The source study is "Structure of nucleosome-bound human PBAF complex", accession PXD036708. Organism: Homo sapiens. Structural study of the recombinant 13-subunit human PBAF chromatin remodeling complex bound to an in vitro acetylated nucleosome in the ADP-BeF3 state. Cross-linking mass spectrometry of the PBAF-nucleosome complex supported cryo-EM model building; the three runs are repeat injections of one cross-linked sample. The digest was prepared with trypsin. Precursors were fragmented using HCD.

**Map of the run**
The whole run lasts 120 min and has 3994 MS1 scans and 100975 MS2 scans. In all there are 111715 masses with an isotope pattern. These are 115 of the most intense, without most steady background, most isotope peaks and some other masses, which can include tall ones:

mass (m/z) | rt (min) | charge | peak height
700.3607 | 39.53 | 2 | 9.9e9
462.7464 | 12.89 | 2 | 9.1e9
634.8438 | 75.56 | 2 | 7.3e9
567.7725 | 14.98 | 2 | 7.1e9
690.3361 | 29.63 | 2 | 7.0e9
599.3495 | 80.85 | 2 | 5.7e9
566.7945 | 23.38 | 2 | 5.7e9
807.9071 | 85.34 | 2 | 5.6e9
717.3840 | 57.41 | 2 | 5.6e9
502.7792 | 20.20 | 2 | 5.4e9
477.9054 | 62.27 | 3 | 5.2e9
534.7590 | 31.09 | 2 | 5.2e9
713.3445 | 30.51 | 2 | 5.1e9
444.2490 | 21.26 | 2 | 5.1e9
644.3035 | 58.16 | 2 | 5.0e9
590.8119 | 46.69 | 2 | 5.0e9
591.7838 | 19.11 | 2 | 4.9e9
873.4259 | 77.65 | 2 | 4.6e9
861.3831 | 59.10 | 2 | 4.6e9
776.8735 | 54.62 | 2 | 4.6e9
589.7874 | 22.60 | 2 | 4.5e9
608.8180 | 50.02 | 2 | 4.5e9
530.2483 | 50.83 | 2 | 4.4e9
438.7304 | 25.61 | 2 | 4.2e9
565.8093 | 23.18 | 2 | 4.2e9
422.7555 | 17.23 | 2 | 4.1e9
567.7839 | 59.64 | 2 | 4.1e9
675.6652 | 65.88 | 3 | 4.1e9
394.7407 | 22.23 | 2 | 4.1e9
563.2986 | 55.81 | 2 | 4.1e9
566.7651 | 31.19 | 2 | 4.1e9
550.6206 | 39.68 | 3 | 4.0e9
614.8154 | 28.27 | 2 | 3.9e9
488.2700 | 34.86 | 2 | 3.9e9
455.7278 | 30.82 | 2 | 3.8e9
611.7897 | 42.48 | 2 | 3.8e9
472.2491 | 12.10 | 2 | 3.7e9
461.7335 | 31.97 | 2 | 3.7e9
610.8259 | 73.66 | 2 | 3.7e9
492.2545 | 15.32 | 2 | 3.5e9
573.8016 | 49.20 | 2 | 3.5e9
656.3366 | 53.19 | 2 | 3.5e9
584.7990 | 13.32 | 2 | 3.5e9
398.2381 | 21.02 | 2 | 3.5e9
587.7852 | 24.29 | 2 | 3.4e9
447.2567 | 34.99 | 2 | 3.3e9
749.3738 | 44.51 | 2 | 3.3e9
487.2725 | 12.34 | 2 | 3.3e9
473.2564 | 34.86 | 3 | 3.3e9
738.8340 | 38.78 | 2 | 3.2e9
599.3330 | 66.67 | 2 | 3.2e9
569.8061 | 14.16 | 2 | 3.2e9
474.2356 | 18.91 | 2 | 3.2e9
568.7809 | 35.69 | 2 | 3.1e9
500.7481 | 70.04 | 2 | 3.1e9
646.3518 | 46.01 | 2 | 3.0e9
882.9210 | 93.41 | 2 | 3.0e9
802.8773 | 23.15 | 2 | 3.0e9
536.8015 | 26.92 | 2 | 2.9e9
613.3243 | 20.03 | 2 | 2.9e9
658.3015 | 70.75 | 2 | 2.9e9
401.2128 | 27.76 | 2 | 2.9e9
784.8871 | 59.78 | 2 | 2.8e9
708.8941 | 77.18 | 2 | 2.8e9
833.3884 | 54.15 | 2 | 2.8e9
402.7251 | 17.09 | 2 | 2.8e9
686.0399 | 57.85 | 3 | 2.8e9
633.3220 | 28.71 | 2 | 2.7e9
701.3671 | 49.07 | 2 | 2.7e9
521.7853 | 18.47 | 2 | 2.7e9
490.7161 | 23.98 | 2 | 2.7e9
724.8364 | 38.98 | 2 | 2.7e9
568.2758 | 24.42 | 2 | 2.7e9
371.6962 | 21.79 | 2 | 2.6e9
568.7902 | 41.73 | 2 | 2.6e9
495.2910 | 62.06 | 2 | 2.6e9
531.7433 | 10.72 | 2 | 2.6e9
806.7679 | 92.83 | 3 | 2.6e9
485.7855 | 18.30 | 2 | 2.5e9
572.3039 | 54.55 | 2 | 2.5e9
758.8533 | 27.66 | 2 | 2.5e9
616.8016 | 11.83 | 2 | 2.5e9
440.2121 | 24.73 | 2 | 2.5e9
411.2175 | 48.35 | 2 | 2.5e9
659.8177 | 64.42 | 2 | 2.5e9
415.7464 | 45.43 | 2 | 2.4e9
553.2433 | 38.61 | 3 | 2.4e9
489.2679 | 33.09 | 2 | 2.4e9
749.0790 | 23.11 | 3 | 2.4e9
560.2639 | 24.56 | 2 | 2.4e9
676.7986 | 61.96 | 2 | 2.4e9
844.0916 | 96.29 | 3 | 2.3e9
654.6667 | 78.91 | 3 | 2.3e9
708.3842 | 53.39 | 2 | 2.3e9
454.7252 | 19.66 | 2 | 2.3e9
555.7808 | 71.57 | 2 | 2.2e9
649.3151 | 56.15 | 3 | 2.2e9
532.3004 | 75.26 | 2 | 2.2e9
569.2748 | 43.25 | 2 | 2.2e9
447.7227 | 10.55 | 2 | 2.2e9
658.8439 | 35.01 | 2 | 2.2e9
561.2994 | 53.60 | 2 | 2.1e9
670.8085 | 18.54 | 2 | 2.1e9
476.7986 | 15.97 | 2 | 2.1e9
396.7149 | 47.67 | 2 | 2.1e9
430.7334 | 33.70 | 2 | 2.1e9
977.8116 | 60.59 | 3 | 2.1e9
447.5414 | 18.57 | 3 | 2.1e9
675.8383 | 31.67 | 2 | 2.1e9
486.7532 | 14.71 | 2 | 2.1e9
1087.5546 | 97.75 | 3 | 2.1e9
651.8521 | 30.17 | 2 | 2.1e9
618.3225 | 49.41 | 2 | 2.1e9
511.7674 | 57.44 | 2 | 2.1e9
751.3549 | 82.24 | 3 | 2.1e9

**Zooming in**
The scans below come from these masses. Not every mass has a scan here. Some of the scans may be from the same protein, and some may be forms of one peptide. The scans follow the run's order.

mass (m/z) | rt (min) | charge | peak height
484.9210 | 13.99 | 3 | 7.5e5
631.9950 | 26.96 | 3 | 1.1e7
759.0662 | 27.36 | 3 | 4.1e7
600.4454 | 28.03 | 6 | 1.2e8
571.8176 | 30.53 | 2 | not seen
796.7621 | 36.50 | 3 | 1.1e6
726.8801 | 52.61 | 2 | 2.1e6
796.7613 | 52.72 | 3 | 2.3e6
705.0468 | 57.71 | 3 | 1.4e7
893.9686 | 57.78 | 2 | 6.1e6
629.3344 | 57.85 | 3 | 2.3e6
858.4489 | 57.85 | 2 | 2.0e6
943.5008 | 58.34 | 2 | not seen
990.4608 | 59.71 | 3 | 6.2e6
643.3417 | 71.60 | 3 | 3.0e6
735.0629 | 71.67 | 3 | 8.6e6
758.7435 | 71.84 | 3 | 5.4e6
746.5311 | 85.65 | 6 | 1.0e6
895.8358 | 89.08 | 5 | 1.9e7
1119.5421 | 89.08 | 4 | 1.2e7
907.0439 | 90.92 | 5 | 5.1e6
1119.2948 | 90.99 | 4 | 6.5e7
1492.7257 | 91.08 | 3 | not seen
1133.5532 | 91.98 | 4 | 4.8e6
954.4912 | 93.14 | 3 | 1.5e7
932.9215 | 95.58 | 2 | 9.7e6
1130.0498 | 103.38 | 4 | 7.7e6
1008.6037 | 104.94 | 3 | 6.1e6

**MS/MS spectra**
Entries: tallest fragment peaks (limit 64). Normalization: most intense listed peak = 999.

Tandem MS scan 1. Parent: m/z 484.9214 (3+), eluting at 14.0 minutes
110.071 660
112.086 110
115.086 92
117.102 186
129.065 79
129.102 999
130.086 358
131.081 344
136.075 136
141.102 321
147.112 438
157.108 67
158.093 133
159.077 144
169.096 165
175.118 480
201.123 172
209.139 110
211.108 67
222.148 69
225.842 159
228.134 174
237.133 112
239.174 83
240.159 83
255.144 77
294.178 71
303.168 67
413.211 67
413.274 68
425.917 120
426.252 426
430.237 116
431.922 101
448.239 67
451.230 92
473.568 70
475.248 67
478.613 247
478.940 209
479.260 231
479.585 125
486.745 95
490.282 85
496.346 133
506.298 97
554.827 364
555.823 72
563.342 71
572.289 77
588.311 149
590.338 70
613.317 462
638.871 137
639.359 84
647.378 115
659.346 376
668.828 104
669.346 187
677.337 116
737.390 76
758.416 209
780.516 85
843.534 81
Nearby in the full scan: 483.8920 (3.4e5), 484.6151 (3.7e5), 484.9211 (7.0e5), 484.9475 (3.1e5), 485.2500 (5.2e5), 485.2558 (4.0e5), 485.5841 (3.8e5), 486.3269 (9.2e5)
Proposed sequence: VQTQTHVASAPASR, probability 99%
From: AT-rich interactive domain-containing protein 2 (ARID2, Q68CP9)
Fragment annotation:
175.12	y(1)+
430.24	y(4)+
588.31	y(6)+
659.35	y(7)+
758.42	y(8)+
448.24	y(9)++
613.32	y(12)++
228.13	b(2)+
157.11	y(1)-H2O+
158.09	y(1)-NH3+
413.21	y(4)-NH3+
668.83	y(13)-NH3++
211.11	b(2)-NH3+
110.07	immonium H
112.09	immonium R-NH3

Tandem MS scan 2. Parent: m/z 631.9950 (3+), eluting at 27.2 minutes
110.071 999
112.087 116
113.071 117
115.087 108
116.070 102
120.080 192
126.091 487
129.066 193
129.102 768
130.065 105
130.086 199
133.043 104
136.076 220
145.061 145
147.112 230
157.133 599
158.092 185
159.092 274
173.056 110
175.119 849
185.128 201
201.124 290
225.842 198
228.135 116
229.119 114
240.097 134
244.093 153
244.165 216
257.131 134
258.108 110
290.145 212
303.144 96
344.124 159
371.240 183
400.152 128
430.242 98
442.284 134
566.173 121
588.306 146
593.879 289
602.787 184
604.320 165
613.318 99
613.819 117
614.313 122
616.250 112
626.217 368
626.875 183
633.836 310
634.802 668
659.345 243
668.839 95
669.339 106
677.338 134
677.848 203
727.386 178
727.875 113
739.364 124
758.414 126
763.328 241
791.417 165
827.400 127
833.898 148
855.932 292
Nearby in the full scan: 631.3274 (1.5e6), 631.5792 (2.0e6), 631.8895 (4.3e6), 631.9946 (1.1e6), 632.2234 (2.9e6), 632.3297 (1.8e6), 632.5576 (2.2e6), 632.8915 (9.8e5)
Compared with scan 1, this peptide measures about 441.22 Da heavier. Shared peaks include that scan's y(1)+, y(4)+, y(6)+, y(7)+, y(8)+ and y(12)++.
Proposed sequence: AIEQVQTQTHVASAPASR, probability 90%
From: AT-rich interactive domain-containing protein 2 (ARID2, Q68CP9)
Fragment annotation:
175.12	y(1)+
430.24	y(4)+
588.31	y(6)+
659.35	y(7)+
758.41	y(8)+
613.32	y(12)++
677.34	y(13)++
185.13	b(2)+
158.09	y(1)-NH3+
604.32	y(12)-H2O++
668.84	y(13)-NH3++
157.13	a(2)+
110.07	immonium H
112.09	immonium R-NH3
613.82	y(12)++ M+1
669.34	y(13)-NH3++ M+1

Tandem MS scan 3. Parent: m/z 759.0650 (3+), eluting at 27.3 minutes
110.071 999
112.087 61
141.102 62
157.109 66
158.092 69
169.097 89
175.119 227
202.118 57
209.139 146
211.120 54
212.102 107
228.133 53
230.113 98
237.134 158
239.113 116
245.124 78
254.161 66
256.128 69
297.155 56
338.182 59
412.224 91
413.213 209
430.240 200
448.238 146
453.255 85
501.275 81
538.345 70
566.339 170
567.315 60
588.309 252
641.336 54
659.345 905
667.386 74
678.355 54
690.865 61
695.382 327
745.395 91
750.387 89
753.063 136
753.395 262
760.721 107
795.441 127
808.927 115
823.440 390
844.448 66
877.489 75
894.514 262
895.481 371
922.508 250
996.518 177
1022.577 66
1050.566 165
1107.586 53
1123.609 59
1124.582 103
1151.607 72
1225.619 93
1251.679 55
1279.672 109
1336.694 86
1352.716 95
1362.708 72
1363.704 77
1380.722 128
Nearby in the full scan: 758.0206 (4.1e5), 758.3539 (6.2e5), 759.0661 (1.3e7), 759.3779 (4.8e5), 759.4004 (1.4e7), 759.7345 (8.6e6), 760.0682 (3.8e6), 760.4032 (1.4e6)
Relative to scan 2, the neutral mass is about 381.21 Da heavier. Shared peaks include scan 2's y(1)+, y(4)+, y(6)+ and y(7)+. Shifted by that mass: that scan's b(2)+ to 566.34 (b(5)+ here).
Proposed sequence: RPQAIEQVQTQTHVASAPASR, probability 99%
From: AT-rich interactive domain-containing protein 2 (ARID2, Q68CP9)
Fragment annotation:
175.12	y(1)+
430.24	y(4)+
501.28	y(5)+
588.31	y(6)+
659.35	y(7)+
895.48	y(9)+
448.24	y(9)++
996.52	y(10)+
1124.58	y(11)+
1225.62	y(12)+
254.16	b(2)+
453.26	b(4)+
566.34	b(5)+
695.38	b(6)+
823.44	b(7)+
412.22	b(7)++
922.51	b(8)+
1050.57	b(9)+
1151.61	b(10)+
1279.67	b(11)+
1380.72	b(12)+
690.87	b(12)++
808.93	b(14)++
844.45	b(15)++
157.11	y(1)-H2O+
158.09	y(1)-NH3+
245.12	y(2)-NH3+
413.21	y(4)-NH3+
641.34	y(7)-H2O+
237.13	b(2)-NH3+
678.36	b(6)-NH3+
1362.71	b(12)-H2O+
1363.70	b(12)-NH3+
750.39	b(13)-H2O++
538.35	a(5)+
667.39	a(6)+
795.44	a(7)+
894.51	a(8)+
1022.58	a(9)+
1251.68	a(11)+
1352.72	a(12)+
753.06	p-H2O+++
753.40	p-NH3+++
141.10	AP-CO internal
169.10	AP internal
202.12	QT-CO internal
211.12	TH-CO internal
212.10	QT-H2O internal
228.13	QV internal
230.11	QT internal
239.11	TH internal
256.13	SAP internal
297.16	PQA internal
338.18	THV internal
110.07	immonium H
112.09	immonium R-NH3

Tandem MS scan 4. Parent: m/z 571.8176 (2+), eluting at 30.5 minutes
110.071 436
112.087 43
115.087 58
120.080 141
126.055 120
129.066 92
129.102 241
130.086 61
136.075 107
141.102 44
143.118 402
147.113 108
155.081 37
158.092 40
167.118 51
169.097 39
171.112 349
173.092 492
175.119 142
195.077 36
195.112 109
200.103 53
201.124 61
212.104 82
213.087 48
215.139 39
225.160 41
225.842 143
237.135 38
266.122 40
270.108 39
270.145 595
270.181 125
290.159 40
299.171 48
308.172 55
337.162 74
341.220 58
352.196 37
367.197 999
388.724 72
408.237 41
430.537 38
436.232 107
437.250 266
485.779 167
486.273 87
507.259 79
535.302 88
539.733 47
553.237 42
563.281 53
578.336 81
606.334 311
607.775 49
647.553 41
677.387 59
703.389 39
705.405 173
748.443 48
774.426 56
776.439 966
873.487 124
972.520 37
Proposed sequence: AVVAQHVAPPPG, probability 99%
From: AT-rich interactive domain-containing protein 2 (ARID2, Q68CP9)
Fragment annotation:
173.09	y(2)+
270.15	y(3)+
367.20	y(4)+
972.52	y(10)+
171.11	b(2)+
270.18	b(3)+
341.22	b(4)+
606.33	b(6)+
705.41	b(7)+
776.44	b(8)+
388.72	b(8)++
873.49	b(9)+
437.25	b(9)++
485.78	b(10)++
155.08	y(2)-H2O+
143.12	a(2)+
578.34	a(6)+
748.44	a(8)+
141.10	AP-CO internal
167.12	PP-CO internal
169.10	AP internal
195.11	PP internal
200.10	AQ internal
237.14	HV internal
266.12	QH internal
299.17	VAQ internal
308.17	HVA internal
337.16	AQH internal
436.23	VAQH internal
110.07	immonium H

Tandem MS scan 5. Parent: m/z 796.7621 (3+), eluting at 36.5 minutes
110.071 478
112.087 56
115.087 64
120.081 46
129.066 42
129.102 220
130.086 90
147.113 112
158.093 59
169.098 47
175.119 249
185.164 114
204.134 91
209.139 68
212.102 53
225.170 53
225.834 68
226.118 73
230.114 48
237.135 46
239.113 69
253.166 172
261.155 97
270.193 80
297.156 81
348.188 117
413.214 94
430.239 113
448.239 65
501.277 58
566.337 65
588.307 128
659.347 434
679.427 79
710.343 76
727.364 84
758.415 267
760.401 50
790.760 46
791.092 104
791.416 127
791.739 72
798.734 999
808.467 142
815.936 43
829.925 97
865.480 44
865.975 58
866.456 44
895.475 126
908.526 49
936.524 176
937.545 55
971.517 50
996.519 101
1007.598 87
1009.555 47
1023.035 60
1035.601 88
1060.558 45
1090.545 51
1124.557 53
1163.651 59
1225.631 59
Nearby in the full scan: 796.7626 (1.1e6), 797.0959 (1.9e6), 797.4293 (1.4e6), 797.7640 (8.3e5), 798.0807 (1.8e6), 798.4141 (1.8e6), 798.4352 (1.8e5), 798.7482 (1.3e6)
Relative to scan 3, the neutral mass is about 113.09 Da heavier. The peaks in common include scan 3's y(4)+, y(5)+, y(6)+, y(7)+, y(9)+, y(9)++, y(10)+ and y(12)+. Shifted by that mass: that scan's b(4)+ to 566.34 (b(5)+ here), b(5)+ to 679.43 (b(6)+ here), b(6)+ to 808.47 (b(7)+ here), b(7)+ to 936.52 (b(8)+ here), b(8)+ to 1035.60 (b(9)+ here).
Proposed sequence: IRPQAIEQVQTQTHVASAPASR, probability 99%
From: AT-rich interactive domain-containing protein 2 (ARID2, Q68CP9)
Fragment annotation:
175.12	y(1)+
430.24	y(4)+
501.28	y(5)+
588.31	y(6)+
659.35	y(7)+
758.42	y(8)+
895.48	y(9)+
448.24	y(9)++
996.52	y(10)+
1225.63	y(12)+
270.19	b(2)+
566.34	b(5)+
679.43	b(6)+
808.47	b(7)+
936.52	b(8)+
1035.60	b(9)+
1163.65	b(10)+
815.94	b(14)++
865.48	b(15)++
158.09	y(1)-NH3+
413.21	y(4)-NH3+
253.17	b(2)-NH3+
971.52	b(18)-NH3++
908.53	a(8)+
1007.60	a(9)+
790.76	p-H2O+++
791.09	p-NH3+++
169.10	AP internal
209.14	HV-CO internal
212.10	QT-H2O internal
226.12	PQ internal
230.11	QT internal
237.14	HV internal
239.11	TH internal
297.16	PQA internal
110.07	immonium H
112.09	immonium R-NH3
865.98	b(15)++ M+1

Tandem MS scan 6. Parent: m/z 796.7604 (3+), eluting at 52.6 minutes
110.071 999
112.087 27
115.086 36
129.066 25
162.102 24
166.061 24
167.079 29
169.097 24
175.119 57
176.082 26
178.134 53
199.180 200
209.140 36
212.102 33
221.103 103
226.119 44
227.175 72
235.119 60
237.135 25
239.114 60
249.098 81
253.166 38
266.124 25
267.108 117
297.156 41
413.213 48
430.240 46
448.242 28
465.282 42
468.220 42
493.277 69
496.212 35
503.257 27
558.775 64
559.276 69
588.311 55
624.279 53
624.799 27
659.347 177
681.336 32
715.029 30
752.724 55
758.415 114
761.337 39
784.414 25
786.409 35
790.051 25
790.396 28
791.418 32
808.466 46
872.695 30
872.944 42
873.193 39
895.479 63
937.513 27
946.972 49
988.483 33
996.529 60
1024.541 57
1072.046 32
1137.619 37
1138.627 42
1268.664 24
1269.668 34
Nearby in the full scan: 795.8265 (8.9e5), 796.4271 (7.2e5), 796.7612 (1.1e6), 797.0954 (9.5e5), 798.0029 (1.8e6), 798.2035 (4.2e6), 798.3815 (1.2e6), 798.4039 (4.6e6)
The same precursor as scan 5, but 16 min later. The peaks in common include that scan's y(1)+, y(4)+, y(6)+, y(7)+, y(8)+, y(9)+, y(9)++ and y(10)+.
Proposed sequence: IRPQAIEQVQTQTHVASAPASR, probability 90%
From: AT-rich interactive domain-containing protein 2 (ARID2, Q68CP9)
Fragment annotation:
175.12	y(1)+
430.24	y(4)+
588.31	y(6)+
659.35	y(7)+
758.42	y(8)+
895.48	y(9)+
448.24	y(9)++
996.53	y(10)+
808.47	b(7)+
413.21	y(4)-NH3+
253.17	b(2)-NH3+
169.10	AP internal
209.14	HV-CO internal
221.10	TH-H2O internal
226.12	PQ internal
237.14	HV internal
239.11	TH internal
297.16	PQA internal
468.22	TQTH internal
110.07	immonium H
112.09	immonium R-NH3

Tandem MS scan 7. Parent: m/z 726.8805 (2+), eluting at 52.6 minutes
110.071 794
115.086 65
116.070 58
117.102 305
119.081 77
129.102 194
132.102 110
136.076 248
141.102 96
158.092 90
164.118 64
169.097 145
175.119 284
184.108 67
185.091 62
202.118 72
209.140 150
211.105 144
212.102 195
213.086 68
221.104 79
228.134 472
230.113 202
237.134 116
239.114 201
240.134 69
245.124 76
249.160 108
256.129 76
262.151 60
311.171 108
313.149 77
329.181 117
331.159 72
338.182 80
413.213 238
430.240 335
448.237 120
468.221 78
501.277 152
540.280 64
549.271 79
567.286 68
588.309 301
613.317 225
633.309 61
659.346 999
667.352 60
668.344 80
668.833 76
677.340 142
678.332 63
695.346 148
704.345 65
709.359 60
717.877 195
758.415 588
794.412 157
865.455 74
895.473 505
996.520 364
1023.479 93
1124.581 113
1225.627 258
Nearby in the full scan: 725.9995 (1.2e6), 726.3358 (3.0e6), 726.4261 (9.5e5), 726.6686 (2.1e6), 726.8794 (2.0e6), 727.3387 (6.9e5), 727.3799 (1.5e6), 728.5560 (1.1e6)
The same neutral mass as scan 1, in a different charge state, but 39 min later. Recurring here: that scan's b(2)+, y(1)+, y(4)+, y(6)+, y(7)+, y(8)+, y(9)++ and y(12)++.
Proposed sequence: VQTQTHVASAPASR, probability 99%
From: AT-rich interactive domain-containing protein 2 (ARID2, Q68CP9)
Fragment annotation:
175.12	y(1)+
262.15	y(2)+
430.24	y(4)+
501.28	y(5)+
588.31	y(6)+
659.35	y(7)+
758.42	y(8)+
895.47	y(9)+
448.24	y(9)++
996.52	y(10)+
1124.58	y(11)+
1225.63	y(12)+
613.32	y(12)++
677.34	y(13)++
228.13	b(2)+
329.18	b(3)+
695.35	b(6)+
794.41	b(7)+
865.46	b(8)+
158.09	y(1)-NH3+
245.12	y(2)-NH3+
413.21	y(4)-NH3+
668.34	y(13)-H2O++
668.83	y(13)-NH3++
211.11	b(2)-NH3+
311.17	b(3)-H2O+
540.28	b(5)-H2O+
667.35	a(6)+
717.88	p-H2O++
141.10	AP-CO internal
169.10	AP internal
202.12	QT-CO internal
209.14	HV-CO internal
212.10	QT-H2O internal
221.10	TH-H2O internal
230.11	QT internal
237.13	HV internal
239.11	TH internal
240.13	APA internal
256.13	SAP internal
313.15	TQT-H2O internal
331.16	TQT internal
338.18	THV internal
468.22	TQTH internal
110.07	immonium H

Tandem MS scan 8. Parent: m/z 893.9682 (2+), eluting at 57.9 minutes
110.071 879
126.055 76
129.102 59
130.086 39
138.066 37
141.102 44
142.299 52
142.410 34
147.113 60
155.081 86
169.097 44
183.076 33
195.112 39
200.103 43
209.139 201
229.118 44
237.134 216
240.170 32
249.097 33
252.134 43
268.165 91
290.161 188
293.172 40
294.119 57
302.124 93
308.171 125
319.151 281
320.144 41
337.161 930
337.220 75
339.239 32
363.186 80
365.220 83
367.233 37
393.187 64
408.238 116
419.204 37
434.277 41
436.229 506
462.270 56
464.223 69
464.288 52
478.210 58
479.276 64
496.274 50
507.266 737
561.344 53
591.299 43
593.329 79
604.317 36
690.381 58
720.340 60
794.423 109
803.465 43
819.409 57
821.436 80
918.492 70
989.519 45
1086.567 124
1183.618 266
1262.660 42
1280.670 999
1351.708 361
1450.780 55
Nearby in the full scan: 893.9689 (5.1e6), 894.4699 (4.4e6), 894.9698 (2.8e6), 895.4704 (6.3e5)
Proposed sequence: AQHVAPPPGIVEIDSEK, probability 99%
From: AT-rich interactive domain-containing protein 2 (ARID2, Q68CP9)
Fragment annotation:
147.11	y(1)+
363.19	y(3)+
478.21	y(4)+
591.30	y(5)+
720.34	y(6)+
819.41	y(7)+
989.52	y(9)+
1086.57	y(10)+
1183.62	y(11)+
1280.67	y(12)+
1351.71	y(13)+
1450.78	y(14)+
794.42	y(15)++
200.10	b(2)+
337.16	b(3)+
436.23	b(4)+
507.27	b(5)+
604.32	b(6)+
129.10	y(1)-H2O+
130.09	y(1)-NH3+
1262.66	y(12)-H2O+
183.08	b(2)-NH3+
319.15	b(3)-H2O+
419.20	b(4)-NH3+
408.24	a(4)+
141.10	AP-CO internal
155.08	PG internal
169.10	AP internal
195.11	PP internal
209.14	HV-CO internal
229.12	VE internal
237.13	HV internal
252.13	PPG internal
268.17	VAP internal
308.17	HVA internal
365.22	VAPP internal
367.23	PGIV internal
462.27	PPPGI internal
464.29	PPGIV internal
496.27	PGIVE internal
593.33	PPGIVE internal
110.07	immonium H

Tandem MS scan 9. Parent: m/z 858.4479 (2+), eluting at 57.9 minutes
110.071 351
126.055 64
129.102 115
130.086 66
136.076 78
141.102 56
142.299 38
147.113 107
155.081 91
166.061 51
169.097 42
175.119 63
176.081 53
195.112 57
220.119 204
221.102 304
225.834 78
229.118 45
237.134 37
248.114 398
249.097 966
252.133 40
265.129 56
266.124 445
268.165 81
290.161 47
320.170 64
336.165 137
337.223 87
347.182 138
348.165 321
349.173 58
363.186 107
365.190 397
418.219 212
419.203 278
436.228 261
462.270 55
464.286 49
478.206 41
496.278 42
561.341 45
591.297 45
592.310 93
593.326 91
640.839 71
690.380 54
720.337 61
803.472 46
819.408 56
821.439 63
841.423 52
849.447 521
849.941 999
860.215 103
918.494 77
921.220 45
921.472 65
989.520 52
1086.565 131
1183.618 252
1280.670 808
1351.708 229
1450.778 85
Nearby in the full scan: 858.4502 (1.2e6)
Relative to scan 8, the neutral mass is about 71.04 Da lighter. Recurring here: that scan's y(6)+, y(7)+, y(9)+, y(10)+, y(11)+, y(12)+, y(13)+ and y(14)+. Moved by the same mass: scan 8's b(3)+ to 266.12 (b(2)+ here), b(4)+ to 365.19 (b(3)+ here), b(5)+ to 436.23 (b(4)+ here).
Proposed sequence: QHVAPPPGIVEIDSEK, probability 99%
From: AT-rich interactive domain-containing protein 2 (ARID2, Q68CP9)
Fragment annotation:
147.11	y(1)+
363.19	y(3)+
591.30	y(5)+
720.34	y(6)+
819.41	y(7)+
989.52	y(9)+
1086.57	y(10)+
1183.62	y(11)+
592.31	y(11)++
1280.67	y(12)+
640.84	y(12)++
1351.71	y(13)+
1450.78	y(14)+
266.12	b(2)+
365.19	b(3)+
436.23	b(4)+
129.10	y(1)-H2O+
130.09	y(1)-NH3+
248.11	b(2)-H2O+
249.10	b(2)-NH3+
347.18	b(3)-H2O+
348.17	b(3)-NH3+
418.22	b(4)-H2O+
419.20	b(4)-NH3+
849.45	p-H2O++
849.94	p-NH3++
141.10	AP-CO internal
155.08	PG internal
169.10	AP internal
195.11	PP internal
229.12	VE internal
237.13	HV internal
252.13	PPG internal
268.17	VAP internal
462.27	PPPGI internal
464.29	PPGIV internal
496.28	PGIVE internal
561.34	PPPGIV internal
593.33	PPGIVE internal
110.07	immonium H

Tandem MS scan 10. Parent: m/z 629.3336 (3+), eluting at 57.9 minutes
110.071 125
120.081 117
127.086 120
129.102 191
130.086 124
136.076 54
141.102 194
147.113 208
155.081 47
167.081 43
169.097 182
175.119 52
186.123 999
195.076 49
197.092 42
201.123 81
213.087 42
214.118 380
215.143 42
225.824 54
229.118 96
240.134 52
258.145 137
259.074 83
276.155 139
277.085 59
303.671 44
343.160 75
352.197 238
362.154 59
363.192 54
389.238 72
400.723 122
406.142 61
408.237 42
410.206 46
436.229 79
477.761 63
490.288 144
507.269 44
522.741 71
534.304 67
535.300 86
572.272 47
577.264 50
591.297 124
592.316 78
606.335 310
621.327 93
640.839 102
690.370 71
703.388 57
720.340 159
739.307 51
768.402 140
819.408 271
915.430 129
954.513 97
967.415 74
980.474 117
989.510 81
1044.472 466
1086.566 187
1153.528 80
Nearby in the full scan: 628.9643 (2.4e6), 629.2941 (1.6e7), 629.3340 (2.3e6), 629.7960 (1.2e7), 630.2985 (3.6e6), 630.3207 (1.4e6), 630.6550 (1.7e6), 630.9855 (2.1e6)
Relative to scan 8, the neutral mass is about 99.06 Da heavier. The peaks in common include that scan's y(1)+, y(5)+, y(6)+, y(7)+, y(9)+ and y(10)+. Shifted by that mass: that scan's b(3)+ to 436.23 (b(4)+ here), b(5)+ to 606.34 (b(6)+ here), b(6)+ to 703.39 (b(7)+ here).
Proposed sequence: VAQHVAPPPGIVEIDSEK, probability 90%
From: AT-rich interactive domain-containing protein 2 (ARID2, Q68CP9)
Fragment annotation:
147.11	y(1)+
276.16	y(2)+
591.30	y(5)+
720.34	y(6)+
819.41	y(7)+
410.21	y(7)++
989.51	y(9)+
1086.57	y(10)+
592.32	y(11)++
640.84	y(12)++
436.23	b(4)+
535.30	b(5)+
606.34	b(6)+
303.67	b(6)++
703.39	b(7)+
352.20	b(7)++
400.72	b(8)++
954.51	b(10)+
477.76	b(10)++
534.30	b(11)++
129.10	y(1)-H2O+
130.09	y(1)-NH3+
258.15	y(2)-H2O+
408.24	a(4)+
110.07	immonium H

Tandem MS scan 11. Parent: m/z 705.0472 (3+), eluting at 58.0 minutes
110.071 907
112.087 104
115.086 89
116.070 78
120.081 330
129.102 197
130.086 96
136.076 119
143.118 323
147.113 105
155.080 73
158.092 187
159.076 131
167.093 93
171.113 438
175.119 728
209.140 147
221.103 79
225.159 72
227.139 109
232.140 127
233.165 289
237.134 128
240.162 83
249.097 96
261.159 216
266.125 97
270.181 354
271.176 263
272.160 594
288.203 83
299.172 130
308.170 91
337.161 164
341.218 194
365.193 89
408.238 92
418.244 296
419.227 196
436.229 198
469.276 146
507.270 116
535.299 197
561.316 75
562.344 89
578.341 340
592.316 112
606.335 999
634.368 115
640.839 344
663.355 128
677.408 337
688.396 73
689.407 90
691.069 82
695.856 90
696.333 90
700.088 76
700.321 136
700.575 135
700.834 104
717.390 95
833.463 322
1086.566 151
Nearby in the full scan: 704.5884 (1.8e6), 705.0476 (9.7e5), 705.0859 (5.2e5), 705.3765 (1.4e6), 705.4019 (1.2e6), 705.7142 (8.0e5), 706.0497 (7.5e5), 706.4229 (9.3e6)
Proposed sequence: AVVAQH(+57.02)VAPPPGIVEIDSEK, probability 40%
From: AT-rich interactive domain-containing protein 2 (ARID2, Q68CP9), if the peptide is right
Fragment annotation:
147.11	y(1)+
1086.57	y(10)+
592.32	y(11)++
640.84	y(12)++
171.11	b(2)+
270.18	b(3)+
341.22	b(4)+
469.28	b(5)+
663.36	b(6)+
833.46	b(8)+
129.10	y(1)-H2O+
130.09	y(1)-NH3+
688.40	b(14)-H2O++
143.12	a(2)+
299.17	VAQ internal
365.19	H(+57.02)VA internal
110.07	immonium H

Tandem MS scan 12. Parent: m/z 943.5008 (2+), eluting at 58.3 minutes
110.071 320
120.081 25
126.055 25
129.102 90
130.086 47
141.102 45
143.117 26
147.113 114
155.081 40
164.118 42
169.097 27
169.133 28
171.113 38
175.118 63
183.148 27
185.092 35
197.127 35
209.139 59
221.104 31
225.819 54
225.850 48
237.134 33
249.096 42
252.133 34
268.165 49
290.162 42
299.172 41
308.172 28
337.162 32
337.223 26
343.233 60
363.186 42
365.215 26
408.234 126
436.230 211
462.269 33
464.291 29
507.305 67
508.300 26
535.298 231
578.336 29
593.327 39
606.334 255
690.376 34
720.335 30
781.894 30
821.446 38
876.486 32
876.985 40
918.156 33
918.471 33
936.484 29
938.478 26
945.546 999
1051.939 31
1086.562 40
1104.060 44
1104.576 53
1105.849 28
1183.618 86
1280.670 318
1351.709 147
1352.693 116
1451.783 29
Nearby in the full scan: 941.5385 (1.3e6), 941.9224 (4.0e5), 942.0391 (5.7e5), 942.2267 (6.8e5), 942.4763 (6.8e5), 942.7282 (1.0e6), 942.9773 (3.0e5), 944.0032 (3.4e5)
Same neutral mass as scan 10, at another charge and at about the same time. Shared peaks include that scan's b(4)+, b(5)+, b(6)+, y(1)+, y(6)+ and y(10)+.
Proposed sequence: VAQHVAPPPGIVEIDSEK, probability 99%
From: AT-rich interactive domain-containing protein 2 (ARID2, Q68CP9)
Fragment annotation:
147.11	y(1)+
363.19	y(3)+
720.34	y(6)+
1086.56	y(10)+
1183.62	y(11)+
1280.67	y(12)+
1351.71	y(13)+
171.11	b(2)+
299.17	b(3)+
436.23	b(4)+
535.30	b(5)+
606.33	b(6)+
129.10	y(1)-H2O+
130.09	y(1)-NH3+
143.12	a(2)+
408.23	a(4)+
507.31	a(5)+
578.34	a(6)+
252.13	PPG internal
268.17	VAP internal
308.17	HVA internal
337.16	AQH internal
365.22	VAPP internal
462.27	PPPGI internal
593.33	PPGIVE internal
110.07	immonium H

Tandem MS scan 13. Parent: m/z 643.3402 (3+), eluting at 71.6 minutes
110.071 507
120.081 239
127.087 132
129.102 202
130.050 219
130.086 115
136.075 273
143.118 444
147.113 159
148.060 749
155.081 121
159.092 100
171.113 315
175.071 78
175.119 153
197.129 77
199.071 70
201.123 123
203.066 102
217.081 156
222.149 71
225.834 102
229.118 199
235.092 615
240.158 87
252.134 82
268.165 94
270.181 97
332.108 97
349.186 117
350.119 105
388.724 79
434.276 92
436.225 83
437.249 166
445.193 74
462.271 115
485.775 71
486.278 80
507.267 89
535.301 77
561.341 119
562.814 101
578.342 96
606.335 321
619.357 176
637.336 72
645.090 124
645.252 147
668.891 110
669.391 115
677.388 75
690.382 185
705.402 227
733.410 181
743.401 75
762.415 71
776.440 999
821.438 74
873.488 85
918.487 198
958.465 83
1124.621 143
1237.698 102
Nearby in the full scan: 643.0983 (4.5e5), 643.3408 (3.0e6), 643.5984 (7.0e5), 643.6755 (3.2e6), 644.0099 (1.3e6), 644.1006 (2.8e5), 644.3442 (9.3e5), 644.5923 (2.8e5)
Against scan 4, the neutral mass is about 785.38 Da heavier. Shared peaks include that scan's b(3)+, b(6)+, b(7)+, b(8)+, b(8)++, b(9)+, b(9)++ and b(10)++. Moved by the same mass: scan 4's y(2)+ to 958.47 (y(9)+ here).
Proposed sequence: AVVAQHVAPPPGIVEIDSE, probability 99%
From: AT-rich interactive domain-containing protein 2 (ARID2, Q68CP9)
Fragment annotation:
148.06	y(1)+
235.09	y(2)+
350.12	y(3)+
958.47	y(9)+
171.11	b(2)+
270.18	b(3)+
606.34	b(6)+
705.40	b(7)+
776.44	b(8)+
388.72	b(8)++
873.49	b(9)+
437.25	b(9)++
485.78	b(10)++
1124.62	b(12)+
562.81	b(12)++
1237.70	b(13)+
619.36	b(13)++
668.89	b(14)++
733.41	b(15)++
130.05	y(1)-H2O+
217.08	y(2)-H2O+
332.11	y(3)-H2O+
445.19	y(4)-H2O+
143.12	a(2)+
578.34	a(6)+
637.34	p-H2O+++
127.09	PG-CO internal
155.08	PG internal
175.07	DS-CO internal
201.12	VE-CO internal
203.07	DS internal
229.12	VE internal
252.13	PPG internal
268.17	VAP internal
349.19	PPPG internal
462.27	PPPGI internal
561.34	PPPGIV internal
110.07	immonium H
486.28	b(10)++ M+1
669.39	b(14)++ M+1

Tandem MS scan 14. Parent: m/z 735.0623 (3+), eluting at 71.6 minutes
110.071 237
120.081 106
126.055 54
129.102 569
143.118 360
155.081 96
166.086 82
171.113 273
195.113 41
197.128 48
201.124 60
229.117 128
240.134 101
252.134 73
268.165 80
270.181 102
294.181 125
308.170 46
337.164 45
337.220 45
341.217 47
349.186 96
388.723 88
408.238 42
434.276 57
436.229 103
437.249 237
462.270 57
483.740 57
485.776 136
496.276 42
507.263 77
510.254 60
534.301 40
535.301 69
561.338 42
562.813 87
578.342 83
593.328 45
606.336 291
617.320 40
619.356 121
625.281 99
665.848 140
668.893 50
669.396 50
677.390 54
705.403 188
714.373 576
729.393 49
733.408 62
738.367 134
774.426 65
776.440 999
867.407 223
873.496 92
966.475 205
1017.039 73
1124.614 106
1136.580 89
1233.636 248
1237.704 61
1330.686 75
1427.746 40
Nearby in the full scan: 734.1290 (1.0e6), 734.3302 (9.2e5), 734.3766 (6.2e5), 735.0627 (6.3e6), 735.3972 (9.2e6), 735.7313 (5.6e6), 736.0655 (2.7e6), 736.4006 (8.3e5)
Compared with scan 13, the neutral mass is about 275.17 Da heavier. Recurring here: scan 13's b(9)++, b(10)++, b(12)+, b(12)++, b(13)+, b(13)++, b(14)++ and b(15)++. Moved by the same mass: that scan's y(2)+ to 510.25 (y(4)+ here), y(3)+ to 625.28 (y(5)+ here), y(9)+ to 1233.64 (y(11)+ here).
Proposed sequence: AVVAQHVAPPPGIVEIDSEKF, probability 99%
From: AT-rich interactive domain-containing protein 2 (ARID2, Q68CP9)
Fragment annotation:
166.09	y(1)+
294.18	y(2)+
510.25	y(4)+
625.28	y(5)+
738.37	y(6)+
867.41	y(7)+
966.48	y(8)+
483.74	y(8)++
1136.58	y(10)+
1233.64	y(11)+
617.32	y(11)++
1330.69	y(12)+
665.85	y(12)++
1427.75	y(13)+
714.37	y(13)++
1017.04	y(19)++
171.11	b(2)+
270.18	b(3)+
341.22	b(4)+
606.34	b(6)+
705.40	b(7)+
776.44	b(8)+
388.72	b(8)++
873.50	b(9)+
437.25	b(9)++
485.78	b(10)++
534.30	b(11)++
1124.61	b(12)+
562.81	b(12)++
1237.70	b(13)+
619.36	b(13)++
668.89	b(14)++
733.41	b(15)++
143.12	a(2)+
578.34	a(6)+
729.39	p-NH3+++
155.08	PG internal
195.11	PP internal
201.12	VE-CO internal
229.12	VE internal
252.13	PPG internal
268.17	VAP internal
308.17	HVA internal
337.16	AQH internal
349.19	PPPG internal
436.23	VAQH internal
462.27	PPPGI internal
496.28	PGIVE internal
561.34	PPPGIV internal
593.33	PPGIVE internal
110.07	immonium H
120.08	immonium F
669.40	b(14)++ M+1

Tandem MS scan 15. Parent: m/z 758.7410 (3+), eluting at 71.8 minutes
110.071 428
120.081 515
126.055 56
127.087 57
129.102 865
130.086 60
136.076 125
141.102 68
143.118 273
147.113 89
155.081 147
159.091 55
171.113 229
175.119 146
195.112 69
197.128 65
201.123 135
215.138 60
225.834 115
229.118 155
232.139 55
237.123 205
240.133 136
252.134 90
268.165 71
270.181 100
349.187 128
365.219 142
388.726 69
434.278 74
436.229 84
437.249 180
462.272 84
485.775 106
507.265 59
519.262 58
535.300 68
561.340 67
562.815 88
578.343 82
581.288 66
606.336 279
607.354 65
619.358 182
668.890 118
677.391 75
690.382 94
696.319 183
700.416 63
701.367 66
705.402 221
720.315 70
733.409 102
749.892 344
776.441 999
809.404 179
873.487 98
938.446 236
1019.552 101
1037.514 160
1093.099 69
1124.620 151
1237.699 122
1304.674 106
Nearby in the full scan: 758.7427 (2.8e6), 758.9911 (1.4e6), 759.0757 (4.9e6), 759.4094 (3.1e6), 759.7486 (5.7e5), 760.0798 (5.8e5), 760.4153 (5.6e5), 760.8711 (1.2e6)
Compared with scan 14, this peptide measures about 71.04 Da heavier. Recurring here: scan 14's b(9)++, b(10)++, b(12)+, b(12)++, b(13)+, b(13)++, b(14)++ and b(15)++. Moved by the same mass: scan 14's y(1)+ to 237.12 (y(2)+ here), y(2)+ to 365.22 (y(3)+ here), y(4)+ to 581.29 (y(5)+ here), y(5)+ to 696.32 (y(6)+ here), y(6)+ to 809.40 (y(7)+ here).
Proposed sequence: AVVAQHVAPPPGIVEIDSEKFA, probability 99%
From: AT-rich interactive domain-containing protein 2 (ARID2, Q68CP9)
Fragment annotation:
237.12	y(2)+
365.22	y(3)+
581.29	y(5)+
696.32	y(6)+
809.40	y(7)+
938.45	y(8)+
1037.51	y(9)+
519.26	y(9)++
1304.67	y(12)+
701.37	y(13)++
749.89	y(14)++
171.11	b(2)+
270.18	b(3)+
606.34	b(6)+
705.40	b(7)+
776.44	b(8)+
388.73	b(8)++
873.49	b(9)+
437.25	b(9)++
485.78	b(10)++
1124.62	b(12)+
562.82	b(12)++
1237.70	b(13)+
619.36	b(13)++
668.89	b(14)++
733.41	b(15)++
1019.55	b(20)++
143.12	a(2)+
578.34	a(6)+
127.09	PG-CO internal
155.08	PG internal
195.11	PP internal
201.12	VE-CO internal
229.12	VE internal
252.13	PPG internal
268.17	VAP internal
349.19	PPPG internal
436.23	VAQH internal
462.27	PPPGI internal
561.34	PPPGIV internal
110.07	immonium H
120.08	immonium F

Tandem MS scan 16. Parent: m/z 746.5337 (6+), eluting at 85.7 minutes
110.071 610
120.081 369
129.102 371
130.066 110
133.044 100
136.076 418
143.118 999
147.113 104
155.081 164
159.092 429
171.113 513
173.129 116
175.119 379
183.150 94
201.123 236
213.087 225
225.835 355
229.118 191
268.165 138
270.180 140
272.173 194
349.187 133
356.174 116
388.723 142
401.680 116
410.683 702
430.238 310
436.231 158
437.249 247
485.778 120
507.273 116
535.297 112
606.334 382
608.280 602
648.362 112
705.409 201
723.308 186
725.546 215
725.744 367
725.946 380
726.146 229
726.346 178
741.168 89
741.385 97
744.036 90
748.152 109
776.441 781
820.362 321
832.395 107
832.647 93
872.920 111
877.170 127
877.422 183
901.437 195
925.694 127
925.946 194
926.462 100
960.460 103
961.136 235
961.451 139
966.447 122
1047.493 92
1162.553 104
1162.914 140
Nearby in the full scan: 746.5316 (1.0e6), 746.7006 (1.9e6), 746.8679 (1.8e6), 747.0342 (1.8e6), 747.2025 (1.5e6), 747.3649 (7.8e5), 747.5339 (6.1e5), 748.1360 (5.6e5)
Compared with scan 15, this peptide measures about 2199.96 Da heavier. The peaks in common include scan 15's b(2)+, b(3)+, b(6)+, b(7)+, b(8)+, b(8)++, b(9)++ and b(10)++.
Proposed sequence: AVVAQHVAPPPGIVEIDSEKFAC(+57.02)QWLNAHFEVNPDC(+57.02)SVSR, probability 90%
From: AT-rich interactive domain-containing protein 2 (ARID2, Q68CP9)
Fragment annotation:
175.12	y(1)+
608.28	y(5)+
723.31	y(6)+
820.36	y(7)+
410.68	y(7)++
171.11	b(2)+
270.18	b(3)+
606.33	b(6)+
705.41	b(7)+
776.44	b(8)+
388.72	b(8)++
437.25	b(9)++
485.78	b(10)++
430.24	y(4)-H2O+
401.68	y(7)-H2O++
143.12	a(2)+
155.08	PG internal
201.12	VE-CO internal
213.09	PD internal
229.12	VE internal
268.17	VAP internal
349.19	PPPG internal
356.17	AHF internal
436.23	VAQH internal
110.07	immonium H
120.08	immonium F
133.04	immonium C(cam)
159.09	immonium W

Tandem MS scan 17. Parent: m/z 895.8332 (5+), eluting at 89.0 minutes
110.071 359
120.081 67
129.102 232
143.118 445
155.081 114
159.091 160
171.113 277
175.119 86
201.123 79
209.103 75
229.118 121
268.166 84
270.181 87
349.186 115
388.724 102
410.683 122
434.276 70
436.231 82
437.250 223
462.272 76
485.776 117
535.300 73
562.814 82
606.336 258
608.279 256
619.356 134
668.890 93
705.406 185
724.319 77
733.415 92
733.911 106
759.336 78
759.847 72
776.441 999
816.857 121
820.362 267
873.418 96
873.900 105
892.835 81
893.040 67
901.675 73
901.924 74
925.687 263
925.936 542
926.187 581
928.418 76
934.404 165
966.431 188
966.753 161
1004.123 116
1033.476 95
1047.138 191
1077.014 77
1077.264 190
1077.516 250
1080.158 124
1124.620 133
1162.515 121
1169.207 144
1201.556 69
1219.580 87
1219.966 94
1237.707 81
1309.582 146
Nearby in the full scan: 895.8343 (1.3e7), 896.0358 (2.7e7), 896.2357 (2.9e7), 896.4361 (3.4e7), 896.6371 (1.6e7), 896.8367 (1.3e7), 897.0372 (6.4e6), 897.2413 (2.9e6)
Relative to scan 16, the neutral mass is about 0.97 Da heavier. The peaks in common include scan 16's b(8)+, b(8)++, b(9)++, b(10)++, y(1)+, y(5)+, y(7)+ and y(7)++.
Proposed sequence: AVVAQHVAPPPGIVEIDSEKFAC(+57.02)QWLN(+0.98)AHFEVNPDC(+57.02)SVSR, probability 90%
From: AT-rich interactive domain-containing protein 2 (ARID2, Q68CP9)
Fragment annotation:
175.12	y(1)+
608.28	y(5)+
820.36	y(7)+
410.68	y(7)++
934.40	y(8)+
1033.48	y(9)+
1162.52	y(10)+
1309.58	y(11)+
759.34	y(13)++
816.86	y(14)++
966.43	y(16)++
1004.12	y(25)+++
1047.14	y(26)+++
1080.16	y(27)+++
1169.21	y(30)+++
1201.56	y(31)+++
171.11	b(2)+
270.18	b(3)+
606.34	b(6)+
705.41	b(7)+
776.44	b(8)+
388.72	b(8)++
437.25	b(9)++
485.78	b(10)++
1124.62	b(12)+
562.81	b(12)++
1237.71	b(13)+
619.36	b(13)++
668.89	b(14)++
733.42	b(15)++
143.12	a(2)+
155.08	PG internal
201.12	VE-CO internal
209.10	AH internal
229.12	VE internal
268.17	VAP internal
349.19	PPPG internal
436.23	VAQH internal
462.27	PPPGI internal
110.07	immonium H
120.08	immonium F
159.09	immonium W
733.91	b(15)++ M+1

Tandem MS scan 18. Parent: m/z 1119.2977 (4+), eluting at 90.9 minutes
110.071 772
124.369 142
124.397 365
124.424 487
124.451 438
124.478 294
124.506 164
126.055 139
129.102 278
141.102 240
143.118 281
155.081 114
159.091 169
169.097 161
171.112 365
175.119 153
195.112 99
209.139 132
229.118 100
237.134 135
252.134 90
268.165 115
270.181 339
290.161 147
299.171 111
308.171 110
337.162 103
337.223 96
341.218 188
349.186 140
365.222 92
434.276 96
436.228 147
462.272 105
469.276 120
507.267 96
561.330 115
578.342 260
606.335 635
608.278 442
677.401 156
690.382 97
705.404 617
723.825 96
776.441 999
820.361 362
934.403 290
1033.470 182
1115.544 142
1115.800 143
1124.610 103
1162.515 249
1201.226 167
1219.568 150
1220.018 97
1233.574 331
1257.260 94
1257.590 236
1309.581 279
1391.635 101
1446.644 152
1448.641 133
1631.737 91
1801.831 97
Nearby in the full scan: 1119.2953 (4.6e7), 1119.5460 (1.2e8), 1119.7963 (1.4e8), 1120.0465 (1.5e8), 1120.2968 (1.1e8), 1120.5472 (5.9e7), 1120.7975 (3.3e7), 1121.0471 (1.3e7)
Same neutral mass as scan 16, at another charge, but 5 min later. Recurring here: that scan's b(2)+, b(3)+, b(6)+, b(7)+, b(8)+, y(1)+, y(5)+ and y(7)+.
Proposed sequence: AVVAQHVAPPPGIVEIDSEKFAC(+57.02)QWLNAHFEVNPDC(+57.02)SVSR, probability 90%
From: AT-rich interactive domain-containing protein 2 (ARID2, Q68CP9)
Fragment annotation:
175.12	y(1)+
608.28	y(5)+
820.36	y(7)+
934.40	y(8)+
1033.47	y(9)+
1162.52	y(10)+
1309.58	y(11)+
1446.64	y(12)+
723.83	y(12)++
1448.64	y(24)++
1201.23	y(31)+++
1233.57	y(32)+++
1257.26	y(33)+++
171.11	b(2)+
270.18	b(3)+
341.22	b(4)+
469.28	b(5)+
606.34	b(6)+
705.40	b(7)+
776.44	b(8)+
1124.61	b(12)+
143.12	a(2)+
578.34	a(6)+
141.10	AP-CO internal
155.08	PG internal
169.10	AP internal
195.11	PP internal
209.14	HV-CO internal
229.12	VE internal
237.13	HV internal
252.13	PPG internal
268.17	VAP internal
299.17	VAQ internal
308.17	HVA internal
337.16	AQH internal
349.19	PPPG internal
436.23	VAQH internal
462.27	PPPGI internal
110.07	immonium H
159.09	immonium W
1257.59	y(33)+++ M+1

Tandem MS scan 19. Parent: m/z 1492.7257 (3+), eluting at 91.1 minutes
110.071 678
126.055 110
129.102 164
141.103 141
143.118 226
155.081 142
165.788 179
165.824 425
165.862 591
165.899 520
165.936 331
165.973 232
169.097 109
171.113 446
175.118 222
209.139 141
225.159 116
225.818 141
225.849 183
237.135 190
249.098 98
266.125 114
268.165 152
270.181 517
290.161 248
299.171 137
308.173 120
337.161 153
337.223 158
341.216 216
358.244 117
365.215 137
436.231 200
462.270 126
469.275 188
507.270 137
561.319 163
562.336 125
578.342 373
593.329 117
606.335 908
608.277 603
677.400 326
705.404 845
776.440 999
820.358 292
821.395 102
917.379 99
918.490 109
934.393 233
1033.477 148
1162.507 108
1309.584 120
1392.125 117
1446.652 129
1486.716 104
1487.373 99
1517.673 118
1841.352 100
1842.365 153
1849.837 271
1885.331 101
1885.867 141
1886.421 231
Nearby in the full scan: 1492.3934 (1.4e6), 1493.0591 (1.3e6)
Proposed sequence: AVVAQHVAPPPGIVEIDSEKFAC(+57.02)QWLNAHFEVNPDC(+57.02)SVSR selected as M+2, probability 75%; AVVAQHVAPPPGIVEIDSEKFAC(+57.02)QWLN(+0.98)AHFEVNPDC(+57.02)SVSR selected as M+1, probability 10%
From: AT-rich interactive domain-containing protein 2 (ARID2, Q68CP9)
Fragment annotation (top candidate):
175.12	y(1)+
608.28	y(5)+
820.36	y(7)+
934.39	y(8)+
1033.48	y(9)+
1162.51	y(10)+
1309.58	y(11)+
1446.65	y(12)+
1517.67	y(13)+
171.11	b(2)+
270.18	b(3)+
341.22	b(4)+
469.28	b(5)+
606.34	b(6)+
705.40	b(7)+
776.44	b(8)+
917.38	y(8)-NH3+
1841.35	y(32)-NH3++
143.12	a(2)+
578.34	a(6)+
141.10	AP-CO internal
155.08	PG internal
169.10	AP internal
209.14	HV-CO internal
237.14	HV internal
266.13	QH internal
268.17	VAP internal
299.17	VAQ internal
308.17	HVA internal
337.16	AQH internal
365.22	VAPP internal
436.23	VAQH internal
462.27	PPPGI internal
593.33	PPGIVE internal
110.07	immonium H

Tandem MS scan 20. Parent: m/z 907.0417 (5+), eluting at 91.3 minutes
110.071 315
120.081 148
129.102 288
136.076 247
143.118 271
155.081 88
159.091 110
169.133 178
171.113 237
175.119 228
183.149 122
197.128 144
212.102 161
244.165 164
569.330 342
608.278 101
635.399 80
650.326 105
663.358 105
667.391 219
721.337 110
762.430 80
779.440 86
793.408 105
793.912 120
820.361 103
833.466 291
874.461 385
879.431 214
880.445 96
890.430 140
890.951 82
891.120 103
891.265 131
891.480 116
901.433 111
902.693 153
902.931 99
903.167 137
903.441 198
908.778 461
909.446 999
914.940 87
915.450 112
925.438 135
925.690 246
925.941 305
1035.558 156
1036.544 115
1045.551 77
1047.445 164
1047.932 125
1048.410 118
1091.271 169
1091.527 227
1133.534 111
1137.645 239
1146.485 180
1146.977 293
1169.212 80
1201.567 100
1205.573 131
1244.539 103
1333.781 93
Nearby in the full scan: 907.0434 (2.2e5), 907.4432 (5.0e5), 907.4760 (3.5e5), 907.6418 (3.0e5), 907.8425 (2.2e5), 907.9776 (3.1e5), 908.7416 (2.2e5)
Proposed sequence: AVVAQH(+57.02)VAPPPGIVEIDSEKFAC(+57.02)QWLNAHFEVNPDC(+57.02)SVSR, probability 35%
From: AT-rich interactive domain-containing protein 2 (ARID2, Q68CP9), if the peptide is right
Fragment annotation:
175.12	y(1)+
608.28	y(5)+
820.36	y(7)+
171.11	b(2)+
663.36	b(6)+
762.43	b(7)+
833.47	b(8)+
143.12	a(2)+
903.44	p-H2O^5
110.07	immonium H
120.08	immonium F
159.09	immonium W

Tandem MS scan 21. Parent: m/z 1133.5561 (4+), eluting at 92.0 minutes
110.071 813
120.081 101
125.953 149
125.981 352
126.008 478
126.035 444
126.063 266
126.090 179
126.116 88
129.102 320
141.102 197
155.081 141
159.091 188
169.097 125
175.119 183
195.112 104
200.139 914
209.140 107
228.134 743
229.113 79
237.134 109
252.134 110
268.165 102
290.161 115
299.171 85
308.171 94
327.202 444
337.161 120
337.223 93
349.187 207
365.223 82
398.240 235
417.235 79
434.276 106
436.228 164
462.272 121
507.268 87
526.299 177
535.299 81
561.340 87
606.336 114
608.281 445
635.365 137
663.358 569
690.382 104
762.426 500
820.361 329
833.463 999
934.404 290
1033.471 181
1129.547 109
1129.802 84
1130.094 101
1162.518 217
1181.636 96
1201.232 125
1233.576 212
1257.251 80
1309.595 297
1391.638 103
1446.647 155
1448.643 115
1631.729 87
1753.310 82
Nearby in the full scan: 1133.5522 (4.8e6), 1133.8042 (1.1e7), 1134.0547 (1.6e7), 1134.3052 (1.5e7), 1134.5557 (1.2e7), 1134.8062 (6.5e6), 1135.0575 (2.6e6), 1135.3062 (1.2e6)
Proposed sequence: (+57.02)-AVVAQHVAPPPGIVEIDSEKFAC(+57.02)QWLNAHFEVNPDC(+57.02)SVSR, probability 40%
From: AT-rich interactive domain-containing protein 2 (ARID2, Q68CP9), if the peptide is right
Fragment annotation:
175.12	y(1)+
608.28	y(5)+
820.36	y(7)+
934.40	y(8)+
1033.47	y(9)+
1162.52	y(10)+
1309.60	y(11)+
1446.65	y(12)+
1631.73	y(14)+
1448.64	y(24)++
1201.23	y(31)+++
1233.58	y(32)+++
1257.25	y(33)+++
228.13	b(2)+
327.20	b(3)+
398.24	b(4)+
526.30	b(5)+
663.36	b(6)+
762.43	b(7)+
833.46	b(8)+
417.24	b(8)++
1181.64	b(12)+
200.14	a(2)+
635.37	a(6)+
141.10	AP-CO internal
155.08	PG internal
169.10	AP internal
195.11	PP internal
209.14	HV-CO internal
237.13	HV internal
252.13	PPG internal
268.17	VAP internal
299.17	VAQ internal
308.17	HVA internal
337.16	AQH internal
349.19	PPPG internal
436.23	VAQH internal
462.27	PPPGI internal
561.34	PPPGIV internal
110.07	immonium H
120.08	immonium F
159.09	immonium W

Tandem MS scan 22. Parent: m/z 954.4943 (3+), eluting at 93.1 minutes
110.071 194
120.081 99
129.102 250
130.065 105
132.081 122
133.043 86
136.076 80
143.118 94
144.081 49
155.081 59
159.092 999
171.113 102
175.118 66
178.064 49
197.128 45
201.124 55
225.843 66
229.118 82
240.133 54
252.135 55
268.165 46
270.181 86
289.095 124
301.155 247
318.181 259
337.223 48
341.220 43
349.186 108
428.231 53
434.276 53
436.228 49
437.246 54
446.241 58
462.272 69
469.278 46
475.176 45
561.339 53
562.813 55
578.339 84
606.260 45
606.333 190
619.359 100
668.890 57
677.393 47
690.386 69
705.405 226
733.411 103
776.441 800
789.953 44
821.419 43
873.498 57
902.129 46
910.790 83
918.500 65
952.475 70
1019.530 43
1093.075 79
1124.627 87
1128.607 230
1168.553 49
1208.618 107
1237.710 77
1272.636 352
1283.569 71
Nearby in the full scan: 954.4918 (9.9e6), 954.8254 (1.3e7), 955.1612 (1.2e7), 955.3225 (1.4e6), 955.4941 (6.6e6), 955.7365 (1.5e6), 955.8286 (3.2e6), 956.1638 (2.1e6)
Relative to scan 15, this peptide measures about 587.26 Da heavier. The peaks in common include that scan's b(9)+, b(9)++, b(12)+, b(12)++, b(13)+, b(13)++, b(14)++ and b(15)++. Moved by the same mass: scan 15's y(3)+ to 952.48 (y(7)+ here), y(5)+ to 1168.55 (y(9)+ here), y(6)+ to 1283.57 (y(10)+ here).
Proposed sequence: AVVAQHVAPPPGIVEIDSEKFAC(+57.02)QWL, probability 99%
From: AT-rich interactive domain-containing protein 2 (ARID2, Q68CP9)
Fragment annotation:
318.18	y(2)+
446.24	y(3)+
606.26	y(4)+
952.48	y(7)+
1168.55	y(9)+
1283.57	y(10)+
171.11	b(2)+
270.18	b(3)+
341.22	b(4)+
469.28	b(5)+
606.33	b(6)+
705.41	b(7)+
776.44	b(8)+
873.50	b(9)+
437.25	b(9)++
1124.63	b(12)+
562.81	b(12)++
1237.71	b(13)+
619.36	b(13)++
668.89	b(14)++
733.41	b(15)++
789.95	b(16)++
1093.08	b(21)++
1128.61	b(22)++
1208.62	b(23)++
1272.64	b(24)++
428.23	y(3)-H2O+
143.12	a(2)+
578.34	a(6)+
155.08	PG internal
201.12	VE-CO internal
229.12	VE internal
252.14	PPG internal
268.17	VAP internal
289.10	C(+57.02)Q internal
349.19	PPPG internal
436.23	VAQH internal
462.27	PPPGI internal
475.18	C(+57.02)QW internal
561.34	PPPGIV internal
110.07	immonium H
120.08	immonium F
133.04	immonium C(cam)
159.09	immonium W

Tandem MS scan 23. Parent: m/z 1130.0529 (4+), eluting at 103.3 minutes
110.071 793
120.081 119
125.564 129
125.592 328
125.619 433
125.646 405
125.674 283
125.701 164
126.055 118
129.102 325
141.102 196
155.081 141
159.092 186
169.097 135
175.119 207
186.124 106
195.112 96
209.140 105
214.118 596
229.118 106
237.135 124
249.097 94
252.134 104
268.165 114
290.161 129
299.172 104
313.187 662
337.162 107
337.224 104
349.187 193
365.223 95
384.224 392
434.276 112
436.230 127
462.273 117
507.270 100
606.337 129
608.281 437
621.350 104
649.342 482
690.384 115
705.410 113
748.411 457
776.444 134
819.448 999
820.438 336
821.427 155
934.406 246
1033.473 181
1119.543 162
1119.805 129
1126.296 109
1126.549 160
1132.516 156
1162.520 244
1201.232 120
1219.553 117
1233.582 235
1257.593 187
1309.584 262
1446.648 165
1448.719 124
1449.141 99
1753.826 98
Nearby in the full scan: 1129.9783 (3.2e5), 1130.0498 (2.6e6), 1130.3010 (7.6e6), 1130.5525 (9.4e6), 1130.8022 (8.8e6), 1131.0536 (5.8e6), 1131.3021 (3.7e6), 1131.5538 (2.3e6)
Proposed sequence: (+43.01)-AVVAQHVAPPPGIVEIDSEKFAC(+57.02)QWLNAHFEVNPDC(+57.02)SVSR, probability 40%
From: AT-rich interactive domain-containing protein 2 (ARID2, Q68CP9), if the peptide is right
Fragment annotation:
175.12	y(1)+
608.28	y(5)+
934.41	y(8)+
1033.47	y(9)+
1162.52	y(10)+
1309.58	y(11)+
1446.65	y(12)+
1201.23	y(31)+++
1233.58	y(32)+++
214.12	b(2)+
313.19	b(3)+
384.22	b(4)+
649.34	b(6)+
748.41	b(7)+
819.45	b(8)+
186.12	a(2)+
621.35	a(6)+
141.10	AP-CO internal
155.08	PG internal
169.10	AP internal
195.11	PP internal
209.14	HV-CO internal
229.12	VE internal
237.14	HV internal
252.13	PPG internal
268.17	VAP internal
299.17	VAQ internal
337.16	AQH internal
349.19	PPPG internal
436.23	VAQH internal
462.27	PPPGI internal
110.07	immonium H
120.08	immonium F
159.09	immonium W

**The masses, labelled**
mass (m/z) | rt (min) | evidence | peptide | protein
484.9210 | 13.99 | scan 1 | VQTQTHVASAPASR | ARID2
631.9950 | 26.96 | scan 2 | AIEQVQTQTHVASAPASR | ARID2
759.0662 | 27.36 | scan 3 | RPQAIEQVQTQTHVASAPASR | ARID2
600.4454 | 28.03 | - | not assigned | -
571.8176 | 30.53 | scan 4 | AVVAQHVAPPPG | ARID2
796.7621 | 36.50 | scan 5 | IRPQAIEQVQTQTHVASAPASR | ARID2
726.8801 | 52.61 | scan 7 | VQTQTHVASAPASR | ARID2
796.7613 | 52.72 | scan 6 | IRPQAIEQVQTQTHVASAPASR | ARID2
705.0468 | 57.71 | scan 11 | AVVAQH(+57.02)VAPPPGIVEIDSEK (only a guess) | ARID2, if the peptide is right
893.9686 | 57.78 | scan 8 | AQHVAPPPGIVEIDSEK | ARID2
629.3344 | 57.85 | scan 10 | VAQHVAPPPGIVEIDSEK | ARID2
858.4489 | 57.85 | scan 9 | QHVAPPPGIVEIDSEK | ARID2
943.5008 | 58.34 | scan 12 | VAQHVAPPPGIVEIDSEK | ARID2
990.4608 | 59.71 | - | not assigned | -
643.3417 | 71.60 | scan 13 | AVVAQHVAPPPGIVEIDSE | ARID2
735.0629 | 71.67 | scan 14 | AVVAQHVAPPPGIVEIDSEKF | ARID2
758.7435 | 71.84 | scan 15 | AVVAQHVAPPPGIVEIDSEKFA | ARID2
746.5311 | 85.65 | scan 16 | AVVAQHVAPPPGIVEIDSEKFAC(+57.02)QWLNAHFEVNPDC(+57.02)SVSR | ARID2
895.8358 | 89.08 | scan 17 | AVVAQHVAPPPGIVEIDSEKFAC(+57.02)QWLN(+0.98)AHFEVNPDC(+57.02)SVSR | ARID2
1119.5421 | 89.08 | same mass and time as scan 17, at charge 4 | AVVAQHVAPPPGIVEIDSEKFAC(+57.02)QWLN(+0.98)AHFEVNPDC(+57.02)SVSR | ARID2
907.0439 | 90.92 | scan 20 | AVVAQH(+57.02)VAPPPGIVEIDSEKFAC(+57.02)QWLNAHFEVNPDC(+57.02)SVSR (only a guess) | ARID2, if the peptide is right
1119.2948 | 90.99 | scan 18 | AVVAQHVAPPPGIVEIDSEKFAC(+57.02)QWLNAHFEVNPDC(+57.02)SVSR | ARID2
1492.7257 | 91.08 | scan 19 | AVVAQHVAPPPGIVEIDSEKFAC(+57.02)QWLNAHFEVNPDC(+57.02)SVSR selected as M+2 (uncertain) | ARID2
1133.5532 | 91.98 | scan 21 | (+57.02)-AVVAQHVAPPPGIVEIDSEKFAC(+57.02)QWLNAHFEVNPDC(+57.02)SVSR (only a guess) | ARID2, if the peptide is right
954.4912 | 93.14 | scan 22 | AVVAQHVAPPPGIVEIDSEKFAC(+57.02)QWL | ARID2
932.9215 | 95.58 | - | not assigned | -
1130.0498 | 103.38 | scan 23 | (+43.01)-AVVAQHVAPPPGIVEIDSEKFAC(+57.02)QWLNAHFEVNPDC(+57.02)SVSR (only a guess) | ARID2, if the peptide is right
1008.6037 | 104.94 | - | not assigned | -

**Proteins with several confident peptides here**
- Scans 1, 2, 3, 4, 5, 6, 7, 8, 9, 10, 12, 13, 14, 15, 16, 17, 18, 19 and 22: 13 peptides of AT-rich interactive domain-containing protein 2 (ARID2, Q68CP9). These scans cover residues 481-542 of its 1835 residues. Scans 11, 20, 21 and 23 may belong here too.